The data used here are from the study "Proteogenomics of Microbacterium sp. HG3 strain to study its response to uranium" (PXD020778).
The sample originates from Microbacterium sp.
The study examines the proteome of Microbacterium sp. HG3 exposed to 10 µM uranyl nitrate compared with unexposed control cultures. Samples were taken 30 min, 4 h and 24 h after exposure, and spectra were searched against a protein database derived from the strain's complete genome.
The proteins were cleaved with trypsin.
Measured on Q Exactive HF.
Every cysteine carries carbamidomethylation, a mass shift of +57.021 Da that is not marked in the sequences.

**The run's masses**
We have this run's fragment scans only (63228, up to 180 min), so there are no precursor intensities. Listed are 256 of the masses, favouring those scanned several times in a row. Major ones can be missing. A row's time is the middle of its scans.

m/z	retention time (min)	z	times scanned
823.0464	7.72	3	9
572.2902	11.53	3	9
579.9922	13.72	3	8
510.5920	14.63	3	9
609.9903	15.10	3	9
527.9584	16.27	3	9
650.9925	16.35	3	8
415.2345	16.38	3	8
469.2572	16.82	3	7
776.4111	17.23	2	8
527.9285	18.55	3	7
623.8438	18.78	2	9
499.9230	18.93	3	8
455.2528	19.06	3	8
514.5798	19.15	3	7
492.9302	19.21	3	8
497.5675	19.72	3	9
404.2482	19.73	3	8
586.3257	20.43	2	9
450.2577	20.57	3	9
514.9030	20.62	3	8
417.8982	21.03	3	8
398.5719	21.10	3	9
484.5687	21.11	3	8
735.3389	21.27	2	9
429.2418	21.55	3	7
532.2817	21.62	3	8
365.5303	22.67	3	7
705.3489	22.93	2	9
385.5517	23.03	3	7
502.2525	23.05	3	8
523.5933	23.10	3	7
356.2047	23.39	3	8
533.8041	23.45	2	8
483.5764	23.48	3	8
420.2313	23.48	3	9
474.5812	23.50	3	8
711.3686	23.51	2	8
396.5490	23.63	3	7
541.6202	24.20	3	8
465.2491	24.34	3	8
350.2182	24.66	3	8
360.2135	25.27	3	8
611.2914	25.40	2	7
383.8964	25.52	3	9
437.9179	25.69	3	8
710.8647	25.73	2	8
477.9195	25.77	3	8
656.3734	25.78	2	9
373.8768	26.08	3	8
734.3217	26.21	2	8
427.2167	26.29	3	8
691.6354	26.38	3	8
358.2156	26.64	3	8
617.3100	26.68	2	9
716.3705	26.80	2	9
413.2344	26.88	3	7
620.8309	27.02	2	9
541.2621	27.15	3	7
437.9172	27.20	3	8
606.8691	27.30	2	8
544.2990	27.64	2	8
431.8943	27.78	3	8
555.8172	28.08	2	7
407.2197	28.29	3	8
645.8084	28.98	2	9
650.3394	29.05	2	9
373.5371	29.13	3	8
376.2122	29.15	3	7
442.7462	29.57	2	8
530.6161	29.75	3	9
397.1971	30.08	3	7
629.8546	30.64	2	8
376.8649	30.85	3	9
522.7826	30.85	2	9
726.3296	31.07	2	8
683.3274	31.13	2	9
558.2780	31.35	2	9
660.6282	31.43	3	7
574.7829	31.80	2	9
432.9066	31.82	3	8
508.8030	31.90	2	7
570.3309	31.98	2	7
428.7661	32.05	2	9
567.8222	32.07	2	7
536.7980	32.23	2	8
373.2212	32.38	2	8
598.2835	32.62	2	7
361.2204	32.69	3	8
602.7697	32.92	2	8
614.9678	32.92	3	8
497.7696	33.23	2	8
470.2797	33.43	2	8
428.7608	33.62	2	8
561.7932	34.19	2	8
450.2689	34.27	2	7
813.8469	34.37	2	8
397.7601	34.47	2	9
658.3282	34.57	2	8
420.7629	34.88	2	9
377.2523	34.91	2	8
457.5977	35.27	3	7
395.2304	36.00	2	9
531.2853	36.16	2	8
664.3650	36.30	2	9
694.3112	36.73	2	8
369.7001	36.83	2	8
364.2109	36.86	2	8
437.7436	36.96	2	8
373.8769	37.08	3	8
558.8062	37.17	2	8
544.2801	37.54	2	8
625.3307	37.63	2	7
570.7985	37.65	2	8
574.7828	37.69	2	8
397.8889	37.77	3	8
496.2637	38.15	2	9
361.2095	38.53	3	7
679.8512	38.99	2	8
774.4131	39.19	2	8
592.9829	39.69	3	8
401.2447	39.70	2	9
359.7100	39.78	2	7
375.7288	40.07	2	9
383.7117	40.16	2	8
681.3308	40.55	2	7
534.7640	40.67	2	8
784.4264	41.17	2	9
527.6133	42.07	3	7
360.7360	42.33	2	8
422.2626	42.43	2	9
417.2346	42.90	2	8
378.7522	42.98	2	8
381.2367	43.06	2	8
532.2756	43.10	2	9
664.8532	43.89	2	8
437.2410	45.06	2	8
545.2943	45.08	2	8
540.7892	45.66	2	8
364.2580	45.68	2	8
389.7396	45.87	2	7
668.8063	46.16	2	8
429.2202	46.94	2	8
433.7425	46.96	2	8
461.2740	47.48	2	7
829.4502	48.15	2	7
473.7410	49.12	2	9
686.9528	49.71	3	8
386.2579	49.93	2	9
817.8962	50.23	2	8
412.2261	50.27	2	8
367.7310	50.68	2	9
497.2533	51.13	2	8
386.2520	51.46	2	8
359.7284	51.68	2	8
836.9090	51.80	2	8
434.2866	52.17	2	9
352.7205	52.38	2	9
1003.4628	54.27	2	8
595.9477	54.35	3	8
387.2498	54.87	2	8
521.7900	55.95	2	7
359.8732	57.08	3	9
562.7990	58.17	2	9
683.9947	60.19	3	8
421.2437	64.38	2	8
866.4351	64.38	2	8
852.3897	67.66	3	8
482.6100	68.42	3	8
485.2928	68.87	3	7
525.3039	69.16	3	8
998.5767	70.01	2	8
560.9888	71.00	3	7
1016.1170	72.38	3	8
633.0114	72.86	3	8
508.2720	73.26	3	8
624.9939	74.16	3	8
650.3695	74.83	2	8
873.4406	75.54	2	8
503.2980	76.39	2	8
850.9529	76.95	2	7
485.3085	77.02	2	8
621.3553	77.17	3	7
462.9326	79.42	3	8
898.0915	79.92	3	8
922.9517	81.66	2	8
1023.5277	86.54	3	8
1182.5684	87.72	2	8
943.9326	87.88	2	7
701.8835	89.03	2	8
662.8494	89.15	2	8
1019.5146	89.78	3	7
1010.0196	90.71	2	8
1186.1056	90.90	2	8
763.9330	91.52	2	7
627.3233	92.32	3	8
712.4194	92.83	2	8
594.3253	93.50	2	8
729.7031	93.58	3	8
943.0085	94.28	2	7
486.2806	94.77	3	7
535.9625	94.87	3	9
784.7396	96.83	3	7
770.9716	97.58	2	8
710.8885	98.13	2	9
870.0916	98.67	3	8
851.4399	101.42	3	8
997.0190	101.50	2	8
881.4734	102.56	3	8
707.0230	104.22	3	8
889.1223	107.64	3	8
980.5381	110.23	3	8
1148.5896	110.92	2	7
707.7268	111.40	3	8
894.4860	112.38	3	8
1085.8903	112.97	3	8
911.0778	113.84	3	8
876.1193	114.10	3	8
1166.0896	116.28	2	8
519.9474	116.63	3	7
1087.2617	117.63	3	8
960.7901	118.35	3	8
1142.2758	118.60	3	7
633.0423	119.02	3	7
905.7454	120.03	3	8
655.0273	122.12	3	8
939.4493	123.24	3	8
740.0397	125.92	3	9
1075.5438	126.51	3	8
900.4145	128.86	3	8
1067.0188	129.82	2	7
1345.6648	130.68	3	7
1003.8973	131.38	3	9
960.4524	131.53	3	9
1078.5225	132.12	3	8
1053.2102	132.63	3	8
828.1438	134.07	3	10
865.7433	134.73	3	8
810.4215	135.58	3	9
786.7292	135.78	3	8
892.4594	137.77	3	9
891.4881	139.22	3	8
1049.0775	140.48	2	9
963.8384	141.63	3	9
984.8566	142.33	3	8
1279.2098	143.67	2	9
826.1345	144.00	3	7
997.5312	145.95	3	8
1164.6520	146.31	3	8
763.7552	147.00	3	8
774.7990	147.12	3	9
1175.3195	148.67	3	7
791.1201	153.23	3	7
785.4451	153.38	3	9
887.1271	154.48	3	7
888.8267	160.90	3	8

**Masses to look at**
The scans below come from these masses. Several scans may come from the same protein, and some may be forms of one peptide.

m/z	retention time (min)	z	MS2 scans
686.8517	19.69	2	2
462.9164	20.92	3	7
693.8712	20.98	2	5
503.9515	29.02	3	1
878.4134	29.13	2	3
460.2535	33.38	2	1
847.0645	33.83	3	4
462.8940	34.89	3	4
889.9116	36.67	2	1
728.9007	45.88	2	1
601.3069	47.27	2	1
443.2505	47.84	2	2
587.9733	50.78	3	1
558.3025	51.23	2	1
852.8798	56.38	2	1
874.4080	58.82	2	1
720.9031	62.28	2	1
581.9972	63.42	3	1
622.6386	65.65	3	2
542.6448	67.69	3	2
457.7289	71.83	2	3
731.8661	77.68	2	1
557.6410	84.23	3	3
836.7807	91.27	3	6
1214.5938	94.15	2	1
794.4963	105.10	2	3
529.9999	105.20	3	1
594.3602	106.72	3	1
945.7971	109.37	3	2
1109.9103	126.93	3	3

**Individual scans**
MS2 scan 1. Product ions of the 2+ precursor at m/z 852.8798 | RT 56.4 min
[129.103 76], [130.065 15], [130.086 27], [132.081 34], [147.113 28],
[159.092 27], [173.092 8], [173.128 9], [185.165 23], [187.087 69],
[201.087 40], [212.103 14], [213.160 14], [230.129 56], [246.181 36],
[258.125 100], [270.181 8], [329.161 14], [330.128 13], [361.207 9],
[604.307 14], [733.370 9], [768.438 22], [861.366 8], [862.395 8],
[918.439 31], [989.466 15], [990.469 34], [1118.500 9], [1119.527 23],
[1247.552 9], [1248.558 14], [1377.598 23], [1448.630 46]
Fragment assignments: {"129.103": "y1-H2O", "130.086": "y1-NH3", "147.113": "y1", "159.092": "imm W", "173.092": "internal AE-CO", "201.087": "internal AE", "230.129": "a2", "246.181": "y2", "258.125": "b2", "329.161": "b3", "330.128": "internal AEE", "361.207": "y3", "604.307": "y5", "918.439": "y8", "989.466": "y9", "1118.500": "y10", "1247.552": "y11"}
Top hit: AWAEEEAGEQGWDVK
Estimated probability: 99%

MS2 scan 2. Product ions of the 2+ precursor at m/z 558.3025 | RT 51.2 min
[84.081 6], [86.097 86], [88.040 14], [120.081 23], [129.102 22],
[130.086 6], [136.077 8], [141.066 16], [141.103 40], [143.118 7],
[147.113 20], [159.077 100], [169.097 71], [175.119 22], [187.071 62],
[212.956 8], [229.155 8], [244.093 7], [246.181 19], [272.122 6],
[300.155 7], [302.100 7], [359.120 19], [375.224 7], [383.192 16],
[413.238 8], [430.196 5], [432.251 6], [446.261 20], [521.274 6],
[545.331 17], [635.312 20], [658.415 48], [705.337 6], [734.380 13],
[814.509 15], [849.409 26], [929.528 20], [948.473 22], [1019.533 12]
Fragment assignments: {"84.081": "imm K-NH3", "86.097": "imm L/I", "88.040": "a1", "129.102": "y1-H2O", "130.086": "y1-NH3", "147.113": "y1", "159.077": "a2", "187.071": "b2", "229.155": "y2-NH3", "244.093": "internal ADG", "246.181": "y2", "272.122": "internal DGV", "300.155": "internal VAE", "302.100": "b3", "359.120": "b4", "375.224": "y3", "413.238": "internal LVAE", "446.261": "y4", "545.331": "y5", "658.415": "y6", "814.509": "y8", "929.528": "y9"}
Top hit: DADGVLVAEVK
Estimated probability: 99%
From: tRNA pseudouridine synthase A (truA, A0AAD3X1E5, Microbacterium maritypicum)

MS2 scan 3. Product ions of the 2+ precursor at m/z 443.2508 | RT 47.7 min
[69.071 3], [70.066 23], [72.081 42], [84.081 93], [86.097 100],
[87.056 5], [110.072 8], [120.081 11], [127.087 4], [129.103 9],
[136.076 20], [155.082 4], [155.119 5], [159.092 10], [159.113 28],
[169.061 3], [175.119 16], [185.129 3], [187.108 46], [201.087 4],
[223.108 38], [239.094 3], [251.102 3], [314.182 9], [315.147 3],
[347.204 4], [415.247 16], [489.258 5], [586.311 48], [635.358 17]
Fragment assignments: {"70.066": "imm P", "72.081": "imm V", "86.097": "imm L/I", "127.087": "internal PG-CO", "155.082": "internal PG", "159.092": "imm W", "159.113": "a2", "175.119": "y1", "187.108": "b2", "315.147": "internal GAW", "489.258": "y4", "586.311": "y5"}
Top hit: SVIPGAWR
Estimated probability: 98%
From: Aminotransferase (MLI01_17240, A0A4Y4B7R7, Microbacterium maritypicum)

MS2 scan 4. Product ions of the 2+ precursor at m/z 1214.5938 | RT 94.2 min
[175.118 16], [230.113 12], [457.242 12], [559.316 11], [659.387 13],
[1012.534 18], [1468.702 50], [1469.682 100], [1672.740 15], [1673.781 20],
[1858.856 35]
Fragment assignments: {"175.118": "y1", "230.113": "b3", "457.242": "b5", "559.316": "y5", "1012.534": "y10", "1468.702": "y14"}
Top hit: TGAINLGQGFPDEDGPAEVLEAAR as its M+1 isotope
Estimated probability: 75%
Close rivals: TGAINLGQ(+0.98)GFPDEDGPAEVLEAAR, 15%
From: Aminotransferase (MLI01_17240, A0A4Y4B7R7, Microbacterium maritypicum)

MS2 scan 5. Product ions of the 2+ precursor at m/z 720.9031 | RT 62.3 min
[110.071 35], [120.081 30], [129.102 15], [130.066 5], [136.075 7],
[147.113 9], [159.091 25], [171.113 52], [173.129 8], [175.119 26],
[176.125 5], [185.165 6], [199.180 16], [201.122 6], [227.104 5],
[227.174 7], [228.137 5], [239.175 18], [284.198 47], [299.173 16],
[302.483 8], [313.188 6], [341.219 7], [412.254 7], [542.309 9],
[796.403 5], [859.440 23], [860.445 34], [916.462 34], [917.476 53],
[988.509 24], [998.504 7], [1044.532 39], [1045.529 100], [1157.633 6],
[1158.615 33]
Fragment assignments: {"171.113": "b2", "175.119": "y1", "284.198": "b3", "299.173": "internal IGAG", "313.188": "internal AQL", "859.440": "y8", "916.462": "y9", "1044.532": "y11", "1157.633": "y12"}
Top hit: VAIIGAGPSGMAQLR
Estimated probability: 90%
From: Trimethylamine monooxygenase (PWF71_00465, A0AAJ5VBF2, Microbacterium maritypicum)

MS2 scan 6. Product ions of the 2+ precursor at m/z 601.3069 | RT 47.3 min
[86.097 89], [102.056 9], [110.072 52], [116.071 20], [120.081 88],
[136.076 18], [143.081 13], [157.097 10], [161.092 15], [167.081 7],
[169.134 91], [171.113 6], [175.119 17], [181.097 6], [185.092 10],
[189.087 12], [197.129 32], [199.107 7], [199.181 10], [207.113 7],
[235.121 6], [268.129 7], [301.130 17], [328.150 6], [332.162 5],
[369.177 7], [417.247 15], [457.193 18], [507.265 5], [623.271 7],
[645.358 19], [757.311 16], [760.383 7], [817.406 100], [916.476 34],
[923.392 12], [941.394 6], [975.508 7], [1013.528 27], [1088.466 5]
Fragment assignments: {"86.097": "imm L/I", "102.056": "imm E", "157.097": "internal VG", "161.092": "a2", "169.134": "internal PV-CO", "171.113": "internal TP-CO", "175.119": "y1", "181.097": "internal TP-H2O", "189.087": "b2", "197.129": "internal PV", "199.107": "internal TP", "268.129": "b3-H2O", "369.177": "internal PVGD", "417.247": "y3", "507.265": "y9(2+)", "645.358": "y5", "760.383": "y6", "817.406": "y7", "916.476": "y8", "1013.528": "y9"}
Top hit: STPVGDLDLER
Estimated probability: 99%

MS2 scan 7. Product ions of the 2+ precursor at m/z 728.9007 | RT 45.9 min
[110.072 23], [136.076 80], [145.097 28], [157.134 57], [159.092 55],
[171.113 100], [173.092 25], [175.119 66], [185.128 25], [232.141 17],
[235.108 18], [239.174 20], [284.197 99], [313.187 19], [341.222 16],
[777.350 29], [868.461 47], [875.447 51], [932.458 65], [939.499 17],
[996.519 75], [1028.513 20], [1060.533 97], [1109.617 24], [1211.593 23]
Compared with scan 5, this peptide measures about 16.00 Da heavier. Shared peaks include that scan's b2, b3 and y1. Shifted by that mass: that scan's y8 to 875.447, y9 to 932.458, y11 to 1060.533.
Fragment assignments: {"157.134": "internal AI-CO", "171.113": "b2", "175.119": "y1", "185.128": "internal AI", "284.197": "b3", "313.187": "internal AQL", "868.461": "y9-CH4SO", "875.447": "y8", "932.458": "y9", "939.499": "y10-CH4SO", "996.519": "y11-CH4SO", "1060.533": "y11"}
Top hit: VAIIGAGPSGM(+15.99)AQLR
Estimated probability: 90%
From: Trimethylamine monooxygenase (PWF71_00465, A0AAJ5VBF2, Microbacterium maritypicum)

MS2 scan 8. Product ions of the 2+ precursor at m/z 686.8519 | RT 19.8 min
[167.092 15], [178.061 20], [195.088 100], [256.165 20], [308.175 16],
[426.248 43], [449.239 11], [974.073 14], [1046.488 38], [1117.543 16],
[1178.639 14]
Fragment assignments: {"256.165": "b3", "426.248": "y4", "1046.488": "y10", "1117.543": "y11"}
Top hit: AAIASGANQYPPGR
Estimated probability: 60%
From: Aminotransferase (MLI01_17240, A0A4Y4B7R7, Microbacterium maritypicum), if the peptide is right

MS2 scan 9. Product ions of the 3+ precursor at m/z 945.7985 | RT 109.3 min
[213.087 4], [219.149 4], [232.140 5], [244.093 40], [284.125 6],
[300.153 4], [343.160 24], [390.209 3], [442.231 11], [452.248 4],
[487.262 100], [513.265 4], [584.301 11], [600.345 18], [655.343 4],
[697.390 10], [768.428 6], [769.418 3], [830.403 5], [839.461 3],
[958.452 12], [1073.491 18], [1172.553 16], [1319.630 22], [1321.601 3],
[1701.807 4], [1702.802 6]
Fragment assignments: {"213.087": "internal PD", "232.140": "y2", "244.093": "b2", "284.125": "internal PDA", "343.160": "b3", "390.209": "y4", "442.231": "b4", "487.262": "y5", "513.265": "b5", "584.301": "b6", "600.345": "y6", "697.390": "b7", "768.428": "b8", "839.461": "b9"}
Top hit: DQVVAALAADYPDAVFVDQDEIPGTGR as its M+3 isotope
Estimated probability: 90%

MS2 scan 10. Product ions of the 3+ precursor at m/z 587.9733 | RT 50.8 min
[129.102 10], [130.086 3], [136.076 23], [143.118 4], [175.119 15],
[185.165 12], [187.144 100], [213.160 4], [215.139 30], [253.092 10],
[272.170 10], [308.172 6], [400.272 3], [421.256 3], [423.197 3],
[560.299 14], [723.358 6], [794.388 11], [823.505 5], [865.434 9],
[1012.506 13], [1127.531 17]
Fragment assignments: {"136.076": "imm Y", "175.119": "y1", "187.144": "a2", "215.139": "b2", "253.092": "internal HD", "272.170": "y2", "308.172": "internal GLH", "400.272": "y3", "421.256": "internal IGLH", "423.197": "internal GLHD", "560.299": "y4", "723.358": "y5", "794.388": "y6", "865.434": "y7", "1012.506": "y8", "1127.531": "y9"}
Top hit: TLIGLHDFAAYCKPR
Estimated probability: 99%
From: tRNA pseudouridine synthase A (truA, A0AAD3X1E5, Microbacterium maritypicum)

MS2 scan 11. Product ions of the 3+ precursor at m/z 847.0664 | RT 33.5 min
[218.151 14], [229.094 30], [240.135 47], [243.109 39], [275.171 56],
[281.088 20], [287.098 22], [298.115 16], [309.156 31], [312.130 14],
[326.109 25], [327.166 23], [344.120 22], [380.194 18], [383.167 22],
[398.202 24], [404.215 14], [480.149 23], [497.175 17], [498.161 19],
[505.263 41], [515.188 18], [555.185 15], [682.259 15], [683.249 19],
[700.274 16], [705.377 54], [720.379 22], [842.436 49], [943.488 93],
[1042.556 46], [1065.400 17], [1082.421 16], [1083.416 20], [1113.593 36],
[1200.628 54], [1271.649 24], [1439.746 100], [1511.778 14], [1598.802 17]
Fragment assignments: {"218.151": "y2", "229.094": "b4", "240.135": "internal APA", "243.109": "internal QN", "275.171": "y3", "287.098": "internal N(+0.98)GN", "326.109": "b5-H2O", "327.166": "internal SAPA", "344.120": "b5", "398.202": "internal PAASA", "404.215": "y4", "497.175": "b7-H2O", "498.161": "b7-NH3", "505.263": "y5", "515.188": "b7", "555.185": "b8-NH3", "682.259": "b9-H2O", "700.274": "b9", "705.377": "y7", "720.379": "y15(2+)", "842.436": "y8", "943.488": "y9", "1042.556": "y10", "1082.421": "b13-H2O", "1083.416": "b13-NH3", "1113.593": "y11", "1200.628": "y12", "1271.649": "y13", "1439.746": "y15"}
Top hit: GGGGN(+0.98)GNGQNQSAPAASAVTHSITEGAK
Estimated probability: 80%
Close rivals: GGGGNGN(+0.98)GQNQSAPAASAVTHSITEGAK, 15%

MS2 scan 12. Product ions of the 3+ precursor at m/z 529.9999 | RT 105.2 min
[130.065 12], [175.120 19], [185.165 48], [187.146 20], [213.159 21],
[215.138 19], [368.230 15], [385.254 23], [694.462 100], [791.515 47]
Fragment assignments: {"175.120": "y1", "185.165": "a2", "187.146": "internal LT-CO", "213.159": "b2", "215.138": "internal LT", "368.230": "y3-NH3", "385.254": "y3", "694.462": "y6", "791.515": "y7"}
Top hit: VLTIAADLPPLVPLR
Estimated probability: 90%

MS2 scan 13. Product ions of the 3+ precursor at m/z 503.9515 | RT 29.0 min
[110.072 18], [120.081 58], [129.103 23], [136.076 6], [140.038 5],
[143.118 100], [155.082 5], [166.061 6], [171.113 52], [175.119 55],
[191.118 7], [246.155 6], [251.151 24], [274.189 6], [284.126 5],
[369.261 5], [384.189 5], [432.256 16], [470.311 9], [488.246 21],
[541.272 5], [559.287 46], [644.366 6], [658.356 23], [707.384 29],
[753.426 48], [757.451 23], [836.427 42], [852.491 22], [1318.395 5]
Fragment assignments: {"175.119": "y1", "284.126": "internal PGE", "369.261": "b3", "384.189": "y3-NH3", "470.311": "b4", "488.246": "y4", "541.272": "y5-H2O", "559.287": "y5", "658.356": "y6", "753.426": "b7", "852.491": "b8"}
Top hit: RVLTPGEVVASPER
Estimated probability: 99%
From: Aldehyde dehydrogenase family protein (NMQ05_07540, A0ACD4BA04, Microbacterium maritypicum)

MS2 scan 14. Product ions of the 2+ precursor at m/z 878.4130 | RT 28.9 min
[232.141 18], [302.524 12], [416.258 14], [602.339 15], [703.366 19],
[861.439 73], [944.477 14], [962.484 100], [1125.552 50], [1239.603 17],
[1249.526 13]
Fragment assignments: {"232.141": "y2", "416.258": "y4", "703.366": "y7", "861.439": "y9", "944.477": "y10-H2O", "962.484": "y10", "1125.552": "y11", "1239.603": "y12"}
Top hit: STSGPSNYTGTTGELAGR
Estimated probability: 90%
From: DUF4097 domain-containing protein (F6W70_11815, A0AAD3X0Q0, Microbacterium maritypicum)

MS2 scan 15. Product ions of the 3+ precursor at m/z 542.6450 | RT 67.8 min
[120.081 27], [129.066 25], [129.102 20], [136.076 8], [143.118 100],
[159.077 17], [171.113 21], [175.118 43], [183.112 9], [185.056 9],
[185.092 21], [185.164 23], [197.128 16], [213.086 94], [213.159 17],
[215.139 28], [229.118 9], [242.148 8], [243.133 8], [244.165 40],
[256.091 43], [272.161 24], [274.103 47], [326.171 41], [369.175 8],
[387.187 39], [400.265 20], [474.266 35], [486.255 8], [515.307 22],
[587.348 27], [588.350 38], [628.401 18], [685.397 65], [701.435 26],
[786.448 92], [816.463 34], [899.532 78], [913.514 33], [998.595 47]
Fragment assignments: {"129.066": "b2", "129.102": "y1-H2O", "242.148": "b3", "244.165": "y2", "256.091": "internal DSA-H2O", "272.161": "internal SAL", "274.103": "internal DSA", "387.187": "internal IDSA", "400.265": "y3", "685.397": "y6", "786.448": "y7", "899.532": "y8", "998.595": "y9"}
Top hit: AGIDSALVLTGIDRPK
Estimated probability: 99%

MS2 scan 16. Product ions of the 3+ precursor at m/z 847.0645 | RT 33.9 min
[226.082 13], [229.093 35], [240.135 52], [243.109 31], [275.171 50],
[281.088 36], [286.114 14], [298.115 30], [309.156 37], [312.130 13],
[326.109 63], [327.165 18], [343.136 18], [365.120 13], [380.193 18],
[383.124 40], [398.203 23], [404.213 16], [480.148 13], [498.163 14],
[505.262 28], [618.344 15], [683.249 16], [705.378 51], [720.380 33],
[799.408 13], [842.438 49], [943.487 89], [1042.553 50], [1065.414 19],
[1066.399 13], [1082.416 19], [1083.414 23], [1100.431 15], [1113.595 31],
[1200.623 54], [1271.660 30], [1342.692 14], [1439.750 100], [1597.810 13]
Fragment assignments: {"229.093": "b4", "240.135": "internal APA", "243.109": "internal QN", "275.171": "y3", "286.114": "internal GGGN", "326.109": "b5-NH3", "327.165": "internal SAPA", "343.136": "b5", "398.203": "internal PAASA", "404.213": "y4", "498.163": "b7-NH3", "505.262": "y5", "618.344": "y6", "705.378": "y7", "720.380": "y15(2+)", "799.408": "y17(2+)", "842.438": "y8", "943.487": "y9", "1042.553": "y10", "1082.416": "b13-H2O", "1083.414": "b13-NH3", "1100.431": "b13", "1113.595": "y11", "1200.623": "y12", "1271.660": "y13", "1342.692": "y14", "1439.750": "y15", "1597.810": "y17"}
Top hit: GGGGNGN(+0.98)GQNQSAPAASAVTHSITEGAK
Estimated probability: 60%
Close rivals: GGGGN(+0.98)GNGQNQSAPAASAVTHSITEGAK, 15%; GGGGNGNGQ(+0.98)NQSAPAASAVTHSITEGAK, 5%; GGGGNGNGQN(+0.98)QSAPAASAVTHSITEGAK, 5%

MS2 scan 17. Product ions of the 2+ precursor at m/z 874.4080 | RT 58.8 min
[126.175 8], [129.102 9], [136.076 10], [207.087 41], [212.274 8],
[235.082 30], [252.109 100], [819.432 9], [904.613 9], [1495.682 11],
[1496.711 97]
Fragment assignments: {"136.076": "imm Y", "235.082": "b2-NH3", "252.109": "b2", "1496.711": "y13"}
Top hit: NHDGYFGSPAAWRNR
Estimated probability: 60%

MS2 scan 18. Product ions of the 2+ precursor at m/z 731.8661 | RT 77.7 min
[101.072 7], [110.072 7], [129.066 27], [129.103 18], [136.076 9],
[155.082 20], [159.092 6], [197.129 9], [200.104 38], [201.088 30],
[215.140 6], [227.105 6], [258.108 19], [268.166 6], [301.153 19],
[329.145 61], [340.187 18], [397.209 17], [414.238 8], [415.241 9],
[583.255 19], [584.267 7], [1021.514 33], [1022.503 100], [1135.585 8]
Fragment assignments: {"101.072": "a2", "129.066": "b2", "129.103": "y1-H2O", "200.104": "b3", "201.088": "internal AE", "227.105": "internal PE", "258.108": "internal GAE", "301.153": "a4", "329.145": "b4", "340.187": "internal EIP", "583.255": "y4", "1021.514": "y8", "1022.503": "b10-H2O"}
Top hit: AGAEIPELVCFEK
Estimated probability: 90%
From: Trimethylamine monooxygenase (PWF71_00465, A0AAJ5VBF2, Microbacterium maritypicum)

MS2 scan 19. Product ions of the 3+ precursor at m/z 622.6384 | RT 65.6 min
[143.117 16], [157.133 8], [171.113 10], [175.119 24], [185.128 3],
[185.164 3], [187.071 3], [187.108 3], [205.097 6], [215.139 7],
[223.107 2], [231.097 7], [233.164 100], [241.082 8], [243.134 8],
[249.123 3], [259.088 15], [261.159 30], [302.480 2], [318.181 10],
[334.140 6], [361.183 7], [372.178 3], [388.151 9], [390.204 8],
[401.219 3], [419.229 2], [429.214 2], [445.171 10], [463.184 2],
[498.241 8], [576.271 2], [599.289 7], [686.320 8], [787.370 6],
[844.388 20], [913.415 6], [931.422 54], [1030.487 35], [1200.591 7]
Fragment assignments: {"143.117": "internal GI-CO", "171.113": "internal GI", "175.119": "y1", "187.071": "internal AD", "187.108": "internal VS", "205.097": "internal FG", "215.139": "internal LE-CO", "233.164": "a2", "243.134": "internal LE", "261.159": "b2", "318.181": "internal FGI", "334.140": "internal EFG", "361.183": "y3", "372.178": "internal LEE", "390.204": "b3", "463.184": "internal EEFG", "498.241": "y4", "599.289": "y5", "686.320": "y6", "787.370": "y7", "844.388": "y8", "913.415": "y9-H2O", "931.422": "y9", "1030.487": "y10", "1200.591": "y12"}
Top hit: FLEEFGIVSGTSTHADR
Estimated probability: 99%

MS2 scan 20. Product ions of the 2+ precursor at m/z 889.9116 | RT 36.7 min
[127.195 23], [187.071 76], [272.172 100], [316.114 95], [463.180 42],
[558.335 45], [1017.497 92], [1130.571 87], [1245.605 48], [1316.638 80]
Fragment assignments: {"187.071": "b2", "272.172": "y2", "316.114": "b3", "463.180": "b4", "558.335": "y5", "1017.497": "y9", "1130.571": "y10", "1245.605": "y11", "1316.638": "y12"}
Top hit: ADEFADLESQDTGKPR
Estimated probability: 99%

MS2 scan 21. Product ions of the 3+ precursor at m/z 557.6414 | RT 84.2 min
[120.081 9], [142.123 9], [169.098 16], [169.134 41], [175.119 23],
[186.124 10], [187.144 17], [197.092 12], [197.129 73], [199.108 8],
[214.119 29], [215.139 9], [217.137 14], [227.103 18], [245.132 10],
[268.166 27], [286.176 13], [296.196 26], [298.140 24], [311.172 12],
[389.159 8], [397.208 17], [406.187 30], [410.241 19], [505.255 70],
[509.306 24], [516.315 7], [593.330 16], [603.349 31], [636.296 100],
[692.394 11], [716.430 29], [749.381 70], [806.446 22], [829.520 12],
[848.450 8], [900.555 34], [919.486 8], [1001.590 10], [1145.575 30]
Fragment assignments: {"175.119": "y1", "516.315": "y4", "603.349": "y5", "716.430": "y6", "1145.575": "y10"}
Top hit: VLVVDDEANLSDLLR
Estimated probability: 75%
From: Transcriptional regulator (RSA3_13440, A0A147F510, Microbacterium testaceum), if the peptide is right

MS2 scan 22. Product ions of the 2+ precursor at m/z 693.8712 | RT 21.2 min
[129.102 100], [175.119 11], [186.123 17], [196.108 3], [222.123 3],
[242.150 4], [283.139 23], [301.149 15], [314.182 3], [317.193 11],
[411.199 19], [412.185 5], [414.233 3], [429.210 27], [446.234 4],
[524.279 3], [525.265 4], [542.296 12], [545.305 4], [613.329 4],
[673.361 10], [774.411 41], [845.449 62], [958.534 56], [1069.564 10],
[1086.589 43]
Fragment assignments: {"175.119": "y1", "186.123": "internal GK", "242.150": "internal QL", "283.139": "b3-H2O", "301.149": "b3", "314.182": "internal GKQ", "317.193": "y3", "411.199": "b4-H2O", "412.185": "b4-NH3", "414.233": "internal QLAT", "429.210": "b4", "446.234": "y4", "524.279": "b5-H2O", "525.265": "b5-NH3", "542.296": "b5", "545.305": "y5", "613.329": "b6", "673.361": "y6", "774.411": "y7", "845.449": "y8", "958.534": "y9", "1069.564": "y10-NH3", "1086.589": "y10"}
Top hit: DGKQLATQVEAAR
Estimated probability: 99%

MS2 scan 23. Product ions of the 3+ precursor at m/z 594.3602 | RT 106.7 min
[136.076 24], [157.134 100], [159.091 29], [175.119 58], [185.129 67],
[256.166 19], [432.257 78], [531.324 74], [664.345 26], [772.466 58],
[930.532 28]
Fragment assignments: {"157.134": "a2", "175.119": "y1", "185.129": "b2", "256.166": "b3", "432.257": "y4", "531.324": "y5", "772.466": "y8", "930.532": "y10"}
Top hit: AIALNLGVVSAGALVSGLR
Estimated probability: 90%
From: DUF4097 domain-containing protein (F6W70_11815, A0AAD3X0Q0, Microbacterium maritypicum)

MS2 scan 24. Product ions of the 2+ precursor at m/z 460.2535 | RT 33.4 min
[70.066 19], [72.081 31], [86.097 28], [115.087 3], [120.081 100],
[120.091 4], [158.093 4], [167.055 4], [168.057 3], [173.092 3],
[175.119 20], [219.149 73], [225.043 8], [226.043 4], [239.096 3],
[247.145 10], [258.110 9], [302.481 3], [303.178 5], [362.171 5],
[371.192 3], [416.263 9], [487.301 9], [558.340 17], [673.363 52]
Fragment assignments: {"72.081": "imm V", "86.097": "imm L/I", "120.081": "imm F", "158.093": "y1-NH3", "175.119": "y1", "219.149": "a2", "247.145": "b2", "258.110": "internal DAA", "303.178": "y3", "362.171": "b3", "371.192": "internal DAAL", "416.263": "y4", "487.301": "y5", "558.340": "y6", "673.363": "y7"}
Top hit: FVDAALAGR
Estimated probability: 99%

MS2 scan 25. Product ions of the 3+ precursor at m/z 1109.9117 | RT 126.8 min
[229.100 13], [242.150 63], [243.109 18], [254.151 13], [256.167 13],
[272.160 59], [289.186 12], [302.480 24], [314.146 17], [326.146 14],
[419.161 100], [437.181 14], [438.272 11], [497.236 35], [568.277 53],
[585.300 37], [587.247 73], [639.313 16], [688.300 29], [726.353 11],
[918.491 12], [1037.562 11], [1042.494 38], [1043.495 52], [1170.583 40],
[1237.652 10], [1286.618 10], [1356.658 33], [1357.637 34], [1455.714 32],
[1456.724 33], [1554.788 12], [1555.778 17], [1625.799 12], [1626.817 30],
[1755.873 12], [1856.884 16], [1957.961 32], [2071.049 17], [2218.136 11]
Fragment assignments: none made
Top hit: no peptide assigned

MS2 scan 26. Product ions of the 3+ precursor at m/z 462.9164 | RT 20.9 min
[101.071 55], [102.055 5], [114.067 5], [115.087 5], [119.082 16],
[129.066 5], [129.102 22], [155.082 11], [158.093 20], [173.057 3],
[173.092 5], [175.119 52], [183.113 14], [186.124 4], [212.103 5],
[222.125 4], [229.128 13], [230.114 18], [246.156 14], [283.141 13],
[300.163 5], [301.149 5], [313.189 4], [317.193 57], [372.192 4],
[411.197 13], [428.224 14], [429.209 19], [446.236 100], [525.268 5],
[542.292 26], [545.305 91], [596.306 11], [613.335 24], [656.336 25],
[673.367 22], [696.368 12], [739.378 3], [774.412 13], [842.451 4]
The same neutral mass as scan 22, at another charge and at about the same time. Shared peaks include scan 22's b5, b6, y1, y3, y4, y5, y6 and y7.
Fragment assignments: {"101.071": "imm Q", "102.055": "imm E", "155.082": "internal AT-H2O", "158.093": "y1-NH3", "173.057": "b2", "173.092": "internal AT", "175.119": "y1", "186.124": "internal GK", "212.103": "internal TQ-H2O", "229.128": "y2-NH3", "230.114": "internal TQ", "246.156": "y2", "283.141": "b3-H2O", "300.163": "y3-NH3", "301.149": "b3", "313.189": "internal QLA", "317.193": "y3", "411.197": "b4-H2O", "428.224": "y4-H2O", "429.209": "b4", "446.236": "y4", "525.268": "b5-NH3", "542.292": "b5", "545.305": "y5", "596.306": "b6-NH3", "613.335": "b6", "656.336": "y6-NH3", "673.367": "y6", "696.368": "b7-H2O", "774.412": "y7"}
Top hit: DGKQLATQVEAAR
Estimated probability: 99%

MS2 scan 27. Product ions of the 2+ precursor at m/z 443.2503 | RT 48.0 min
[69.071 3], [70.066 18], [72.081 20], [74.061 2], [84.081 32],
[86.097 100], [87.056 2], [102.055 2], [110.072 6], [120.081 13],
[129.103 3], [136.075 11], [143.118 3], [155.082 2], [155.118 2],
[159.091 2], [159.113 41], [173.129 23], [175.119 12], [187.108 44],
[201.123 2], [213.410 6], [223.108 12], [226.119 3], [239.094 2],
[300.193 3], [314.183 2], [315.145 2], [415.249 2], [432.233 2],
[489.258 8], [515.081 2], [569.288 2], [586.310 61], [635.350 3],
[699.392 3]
The same precursor as scan 3 and at about the same time. Shared peaks include scan 3's b2, y1, y4 and y5.
Fragment assignments: {"70.066": "imm P", "72.081": "imm V", "86.097": "imm L/I", "155.082": "internal PG", "159.091": "imm W", "159.113": "a2", "175.119": "y1", "187.108": "b2", "226.119": "internal PGA", "300.193": "b3", "315.145": "internal GAW", "432.233": "y3", "489.258": "y4", "569.288": "y5-NH3", "586.310": "y5", "699.392": "y6"}
Top hit: SVIPGAWR
Estimated probability: 99%
From: Aminotransferase (MLI01_17240, A0A4Y4B7R7, Microbacterium maritypicum)

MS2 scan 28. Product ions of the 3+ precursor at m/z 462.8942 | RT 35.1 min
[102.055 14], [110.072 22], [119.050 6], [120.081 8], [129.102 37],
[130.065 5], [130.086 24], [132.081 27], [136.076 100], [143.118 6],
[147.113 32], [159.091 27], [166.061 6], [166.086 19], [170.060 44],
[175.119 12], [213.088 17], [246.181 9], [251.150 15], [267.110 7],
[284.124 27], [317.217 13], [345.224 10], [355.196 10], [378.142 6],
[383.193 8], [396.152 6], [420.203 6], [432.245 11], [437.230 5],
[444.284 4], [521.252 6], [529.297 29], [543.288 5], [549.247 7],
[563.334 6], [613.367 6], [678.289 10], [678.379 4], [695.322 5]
Fragment assignments: {"102.055": "imm E", "110.072": "imm H", "129.102": "y1-H2O", "130.086": "y1-NH3", "136.076": "imm Y", "147.113": "y1", "159.091": "imm W", "213.088": "internal PD", "246.181": "y2", "251.150": "internal LH", "267.110": "internal HE", "284.124": "internal PDA", "317.217": "y3", "378.142": "internal HEE-H2O", "383.193": "internal PDAV", "396.152": "internal HEE", "432.245": "y4", "437.230": "b3", "529.297": "y5", "695.322": "b5"}
Top hit: WLHEEYPDAVK
Estimated probability: 99%

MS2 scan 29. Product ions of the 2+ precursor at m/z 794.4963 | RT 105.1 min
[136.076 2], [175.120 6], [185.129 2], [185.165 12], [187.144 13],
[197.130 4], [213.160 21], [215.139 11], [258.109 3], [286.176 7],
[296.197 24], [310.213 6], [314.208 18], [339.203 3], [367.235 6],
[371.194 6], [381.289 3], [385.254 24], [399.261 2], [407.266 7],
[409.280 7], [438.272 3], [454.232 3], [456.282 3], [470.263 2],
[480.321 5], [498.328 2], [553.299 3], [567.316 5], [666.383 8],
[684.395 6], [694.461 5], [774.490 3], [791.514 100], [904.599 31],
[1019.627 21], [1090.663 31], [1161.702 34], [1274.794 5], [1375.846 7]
The same neutral mass as scan 12, in a different charge state and at about the same time. Shared peaks include that scan's b2, y1, y3, y6 and y7.
Fragment assignments: {"175.120": "y1", "185.129": "internal IA", "185.165": "a2", "187.144": "internal LT-CO", "197.130": "internal VP", "213.160": "b2", "215.139": "internal LT", "258.109": "internal AAD", "286.176": "internal TIA", "296.197": "b3-H2O", "310.213": "internal PLV", "314.208": "b3", "371.194": "internal IAAD", "385.254": "y3", "399.261": "internal LTIA", "407.266": "internal PPLV", "409.280": "b4-H2O", "480.321": "b5-H2O", "498.328": "b5", "666.383": "b7-H2O", "684.395": "b7", "694.461": "y6", "774.490": "y7-NH3", "791.514": "y7", "904.599": "y8", "1019.627": "y9", "1090.663": "y10", "1161.702": "y11", "1274.794": "y12", "1375.846": "y13"}
Top hit: VLTIAADLPPLVPLR
Estimated probability: 99%

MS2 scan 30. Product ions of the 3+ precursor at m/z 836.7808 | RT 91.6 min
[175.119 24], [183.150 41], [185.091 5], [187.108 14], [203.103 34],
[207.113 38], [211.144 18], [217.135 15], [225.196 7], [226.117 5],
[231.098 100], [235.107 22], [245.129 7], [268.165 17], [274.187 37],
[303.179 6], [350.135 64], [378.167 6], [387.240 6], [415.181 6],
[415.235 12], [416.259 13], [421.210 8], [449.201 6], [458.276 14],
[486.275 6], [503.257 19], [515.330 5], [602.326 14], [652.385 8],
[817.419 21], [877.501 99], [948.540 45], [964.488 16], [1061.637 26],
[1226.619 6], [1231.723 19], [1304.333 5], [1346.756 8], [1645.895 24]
Fragment assignments: {"175.119": "y1", "183.150": "internal PL-CO", "203.103": "a2", "211.144": "internal PL", "217.135": "internal FP-CO", "226.117": "internal PQ", "231.098": "b2", "245.129": "internal FP", "268.165": "internal PLG", "303.179": "y2", "378.167": "b3", "415.181": "internal PTTD", "415.235": "internal FPLG", "416.259": "y3", "515.330": "y4", "652.385": "y5", "877.501": "y7", "948.540": "y8", "1061.637": "y9", "1231.723": "y11", "1346.756": "y12", "1645.895": "y15"}
Top hit: TEFPLGFAPTTDGLLAPQHVIQR
Estimated probability: 99%

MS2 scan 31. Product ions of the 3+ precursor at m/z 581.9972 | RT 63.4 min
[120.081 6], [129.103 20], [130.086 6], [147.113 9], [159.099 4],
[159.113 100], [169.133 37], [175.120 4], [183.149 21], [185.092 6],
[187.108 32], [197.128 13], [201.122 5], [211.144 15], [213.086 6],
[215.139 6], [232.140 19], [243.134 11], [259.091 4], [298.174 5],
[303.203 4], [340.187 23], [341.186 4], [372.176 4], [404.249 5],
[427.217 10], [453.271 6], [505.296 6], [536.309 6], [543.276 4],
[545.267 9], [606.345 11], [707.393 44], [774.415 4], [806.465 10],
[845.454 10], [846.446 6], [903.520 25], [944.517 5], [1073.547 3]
Fragment assignments: {"129.103": "y1-H2O", "130.086": "y1-NH3", "147.113": "y1", "159.113": "a2", "169.133": "internal PV-CO", "183.149": "internal PI-CO", "185.092": "internal SP", "187.108": "b2", "197.128": "internal PV", "201.122": "internal VT", "211.144": "internal PI", "215.139": "internal IT", "243.134": "internal IE", "298.174": "internal SPI", "303.203": "y3", "340.187": "internal PIE", "404.249": "y4", "427.217": "internal SPIE", "453.271": "internal PIEI", "505.296": "y5", "606.345": "y6", "707.393": "y7", "806.465": "y8", "903.520": "y9"}
Top hit: VSPIEITTPVTTTTGVK
Estimated probability: 99%

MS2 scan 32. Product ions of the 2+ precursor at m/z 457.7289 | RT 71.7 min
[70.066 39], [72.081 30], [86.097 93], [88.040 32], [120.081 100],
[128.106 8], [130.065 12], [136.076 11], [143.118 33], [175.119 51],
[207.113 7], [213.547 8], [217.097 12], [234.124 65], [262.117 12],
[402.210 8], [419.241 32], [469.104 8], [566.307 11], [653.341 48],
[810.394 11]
Fragment assignments: {"70.066": "imm P", "120.081": "imm F", "175.119": "y1", "234.124": "a2", "262.117": "b2", "402.210": "y3-NH3", "419.241": "y3", "566.307": "y4", "653.341": "y5"}
Top hit: NFSFPFR
Estimated probability: 99%

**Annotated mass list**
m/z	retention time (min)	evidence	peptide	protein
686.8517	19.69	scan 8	AAIASGANQYPPGR (uncertain)	Aminotransferase (A0A4Y4B7R7), if the peptide is right
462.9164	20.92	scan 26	DGKQLATQVEAAR	-
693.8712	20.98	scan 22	DGKQLATQVEAAR	-
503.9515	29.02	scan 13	RVLTPGEVVASPER	Aldehyde dehydrogenase family protein (A0ACD4BA04)
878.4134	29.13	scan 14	STSGPSNYTGTTGELAGR	DUF4097 domain-containing protein (A0AAD3X0Q0)
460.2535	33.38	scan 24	FVDAALAGR	-
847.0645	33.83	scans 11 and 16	GGGGN(+0.98)GNGQNQSAPAASAVTHSITEGAK (site uncertain)	-
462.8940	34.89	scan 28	WLHEEYPDAVK	-
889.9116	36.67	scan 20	ADEFADLESQDTGKPR	-
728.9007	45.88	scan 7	VAIIGAGPSGM(+15.99)AQLR	Trimethylamine monooxygenase (A0AAJ5VBF2)
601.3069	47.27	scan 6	STPVGDLDLER	-
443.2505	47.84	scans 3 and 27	SVIPGAWR	Aminotransferase (A0A4Y4B7R7)
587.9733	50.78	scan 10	TLIGLHDFAAYCKPR	truA
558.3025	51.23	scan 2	DADGVLVAEVK	truA
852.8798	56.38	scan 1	AWAEEEAGEQGWDVK	-
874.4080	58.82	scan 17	NHDGYFGSPAAWRNR (uncertain)	-
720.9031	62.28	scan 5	VAIIGAGPSGMAQLR	Trimethylamine monooxygenase (A0AAJ5VBF2)
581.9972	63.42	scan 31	VSPIEITTPVTTTTGVK	-
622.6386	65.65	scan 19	FLEEFGIVSGTSTHADR	-
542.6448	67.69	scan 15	AGIDSALVLTGIDRPK	-
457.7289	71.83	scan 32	NFSFPFR	-
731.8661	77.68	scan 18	AGAEIPELVCFEK	Trimethylamine monooxygenase (A0AAJ5VBF2)
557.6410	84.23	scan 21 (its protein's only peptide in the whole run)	VLVVDDEANLSDLLR (uncertain)	Transcriptional regulator (A0A147F510), if the peptide is right (rests on one peptide)
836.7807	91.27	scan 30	TEFPLGFAPTTDGLLAPQHVIQR	-
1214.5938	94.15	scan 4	TGAINLGQGFPDEDGPAEVLEAAR as its M+1 isotope (uncertain)	Aminotransferase (A0A4Y4B7R7)
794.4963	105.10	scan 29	VLTIAADLPPLVPLR	-
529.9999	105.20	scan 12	VLTIAADLPPLVPLR	-
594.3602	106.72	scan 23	AIALNLGVVSAGALVSGLR	DUF4097 domain-containing protein (A0AAD3X0Q0)
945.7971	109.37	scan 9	DQVVAALAADYPDAVFVDQDEIPGTGR as its M+3 isotope	-
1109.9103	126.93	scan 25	no label	-

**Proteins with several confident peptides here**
- Scans 2 and 10: 2 peptides of tRNA pseudouridine synthase A (truA, A0AAD3X1E5, Microbacterium maritypicum). These scans cover residues 162-176 and 193-203 of its 282 residues.
- Scans 3, 4 and 27: 2 peptides of Aminotransferase (MLI01_17240, A0A4Y4B7R7, Microbacterium maritypicum). These scans cover residues 13-20 and 50-73 of its 411 residues. Scan 8 may belong here too.
- Scans 5, 7 and 18: 2 peptides of Trimethylamine monooxygenase (PWF71_00465, A0AAJ5VBF2, Microbacterium maritypicum). These scans cover residues 7-21 and 29-41 of its 474 residues.
- Scans 14 and 23: 2 peptides of DUF4097 domain-containing protein (F6W70_11815, A0AAD3X0Q0, Microbacterium maritypicum). These scans cover residues 98-116 and 231-248 of its 279 residues.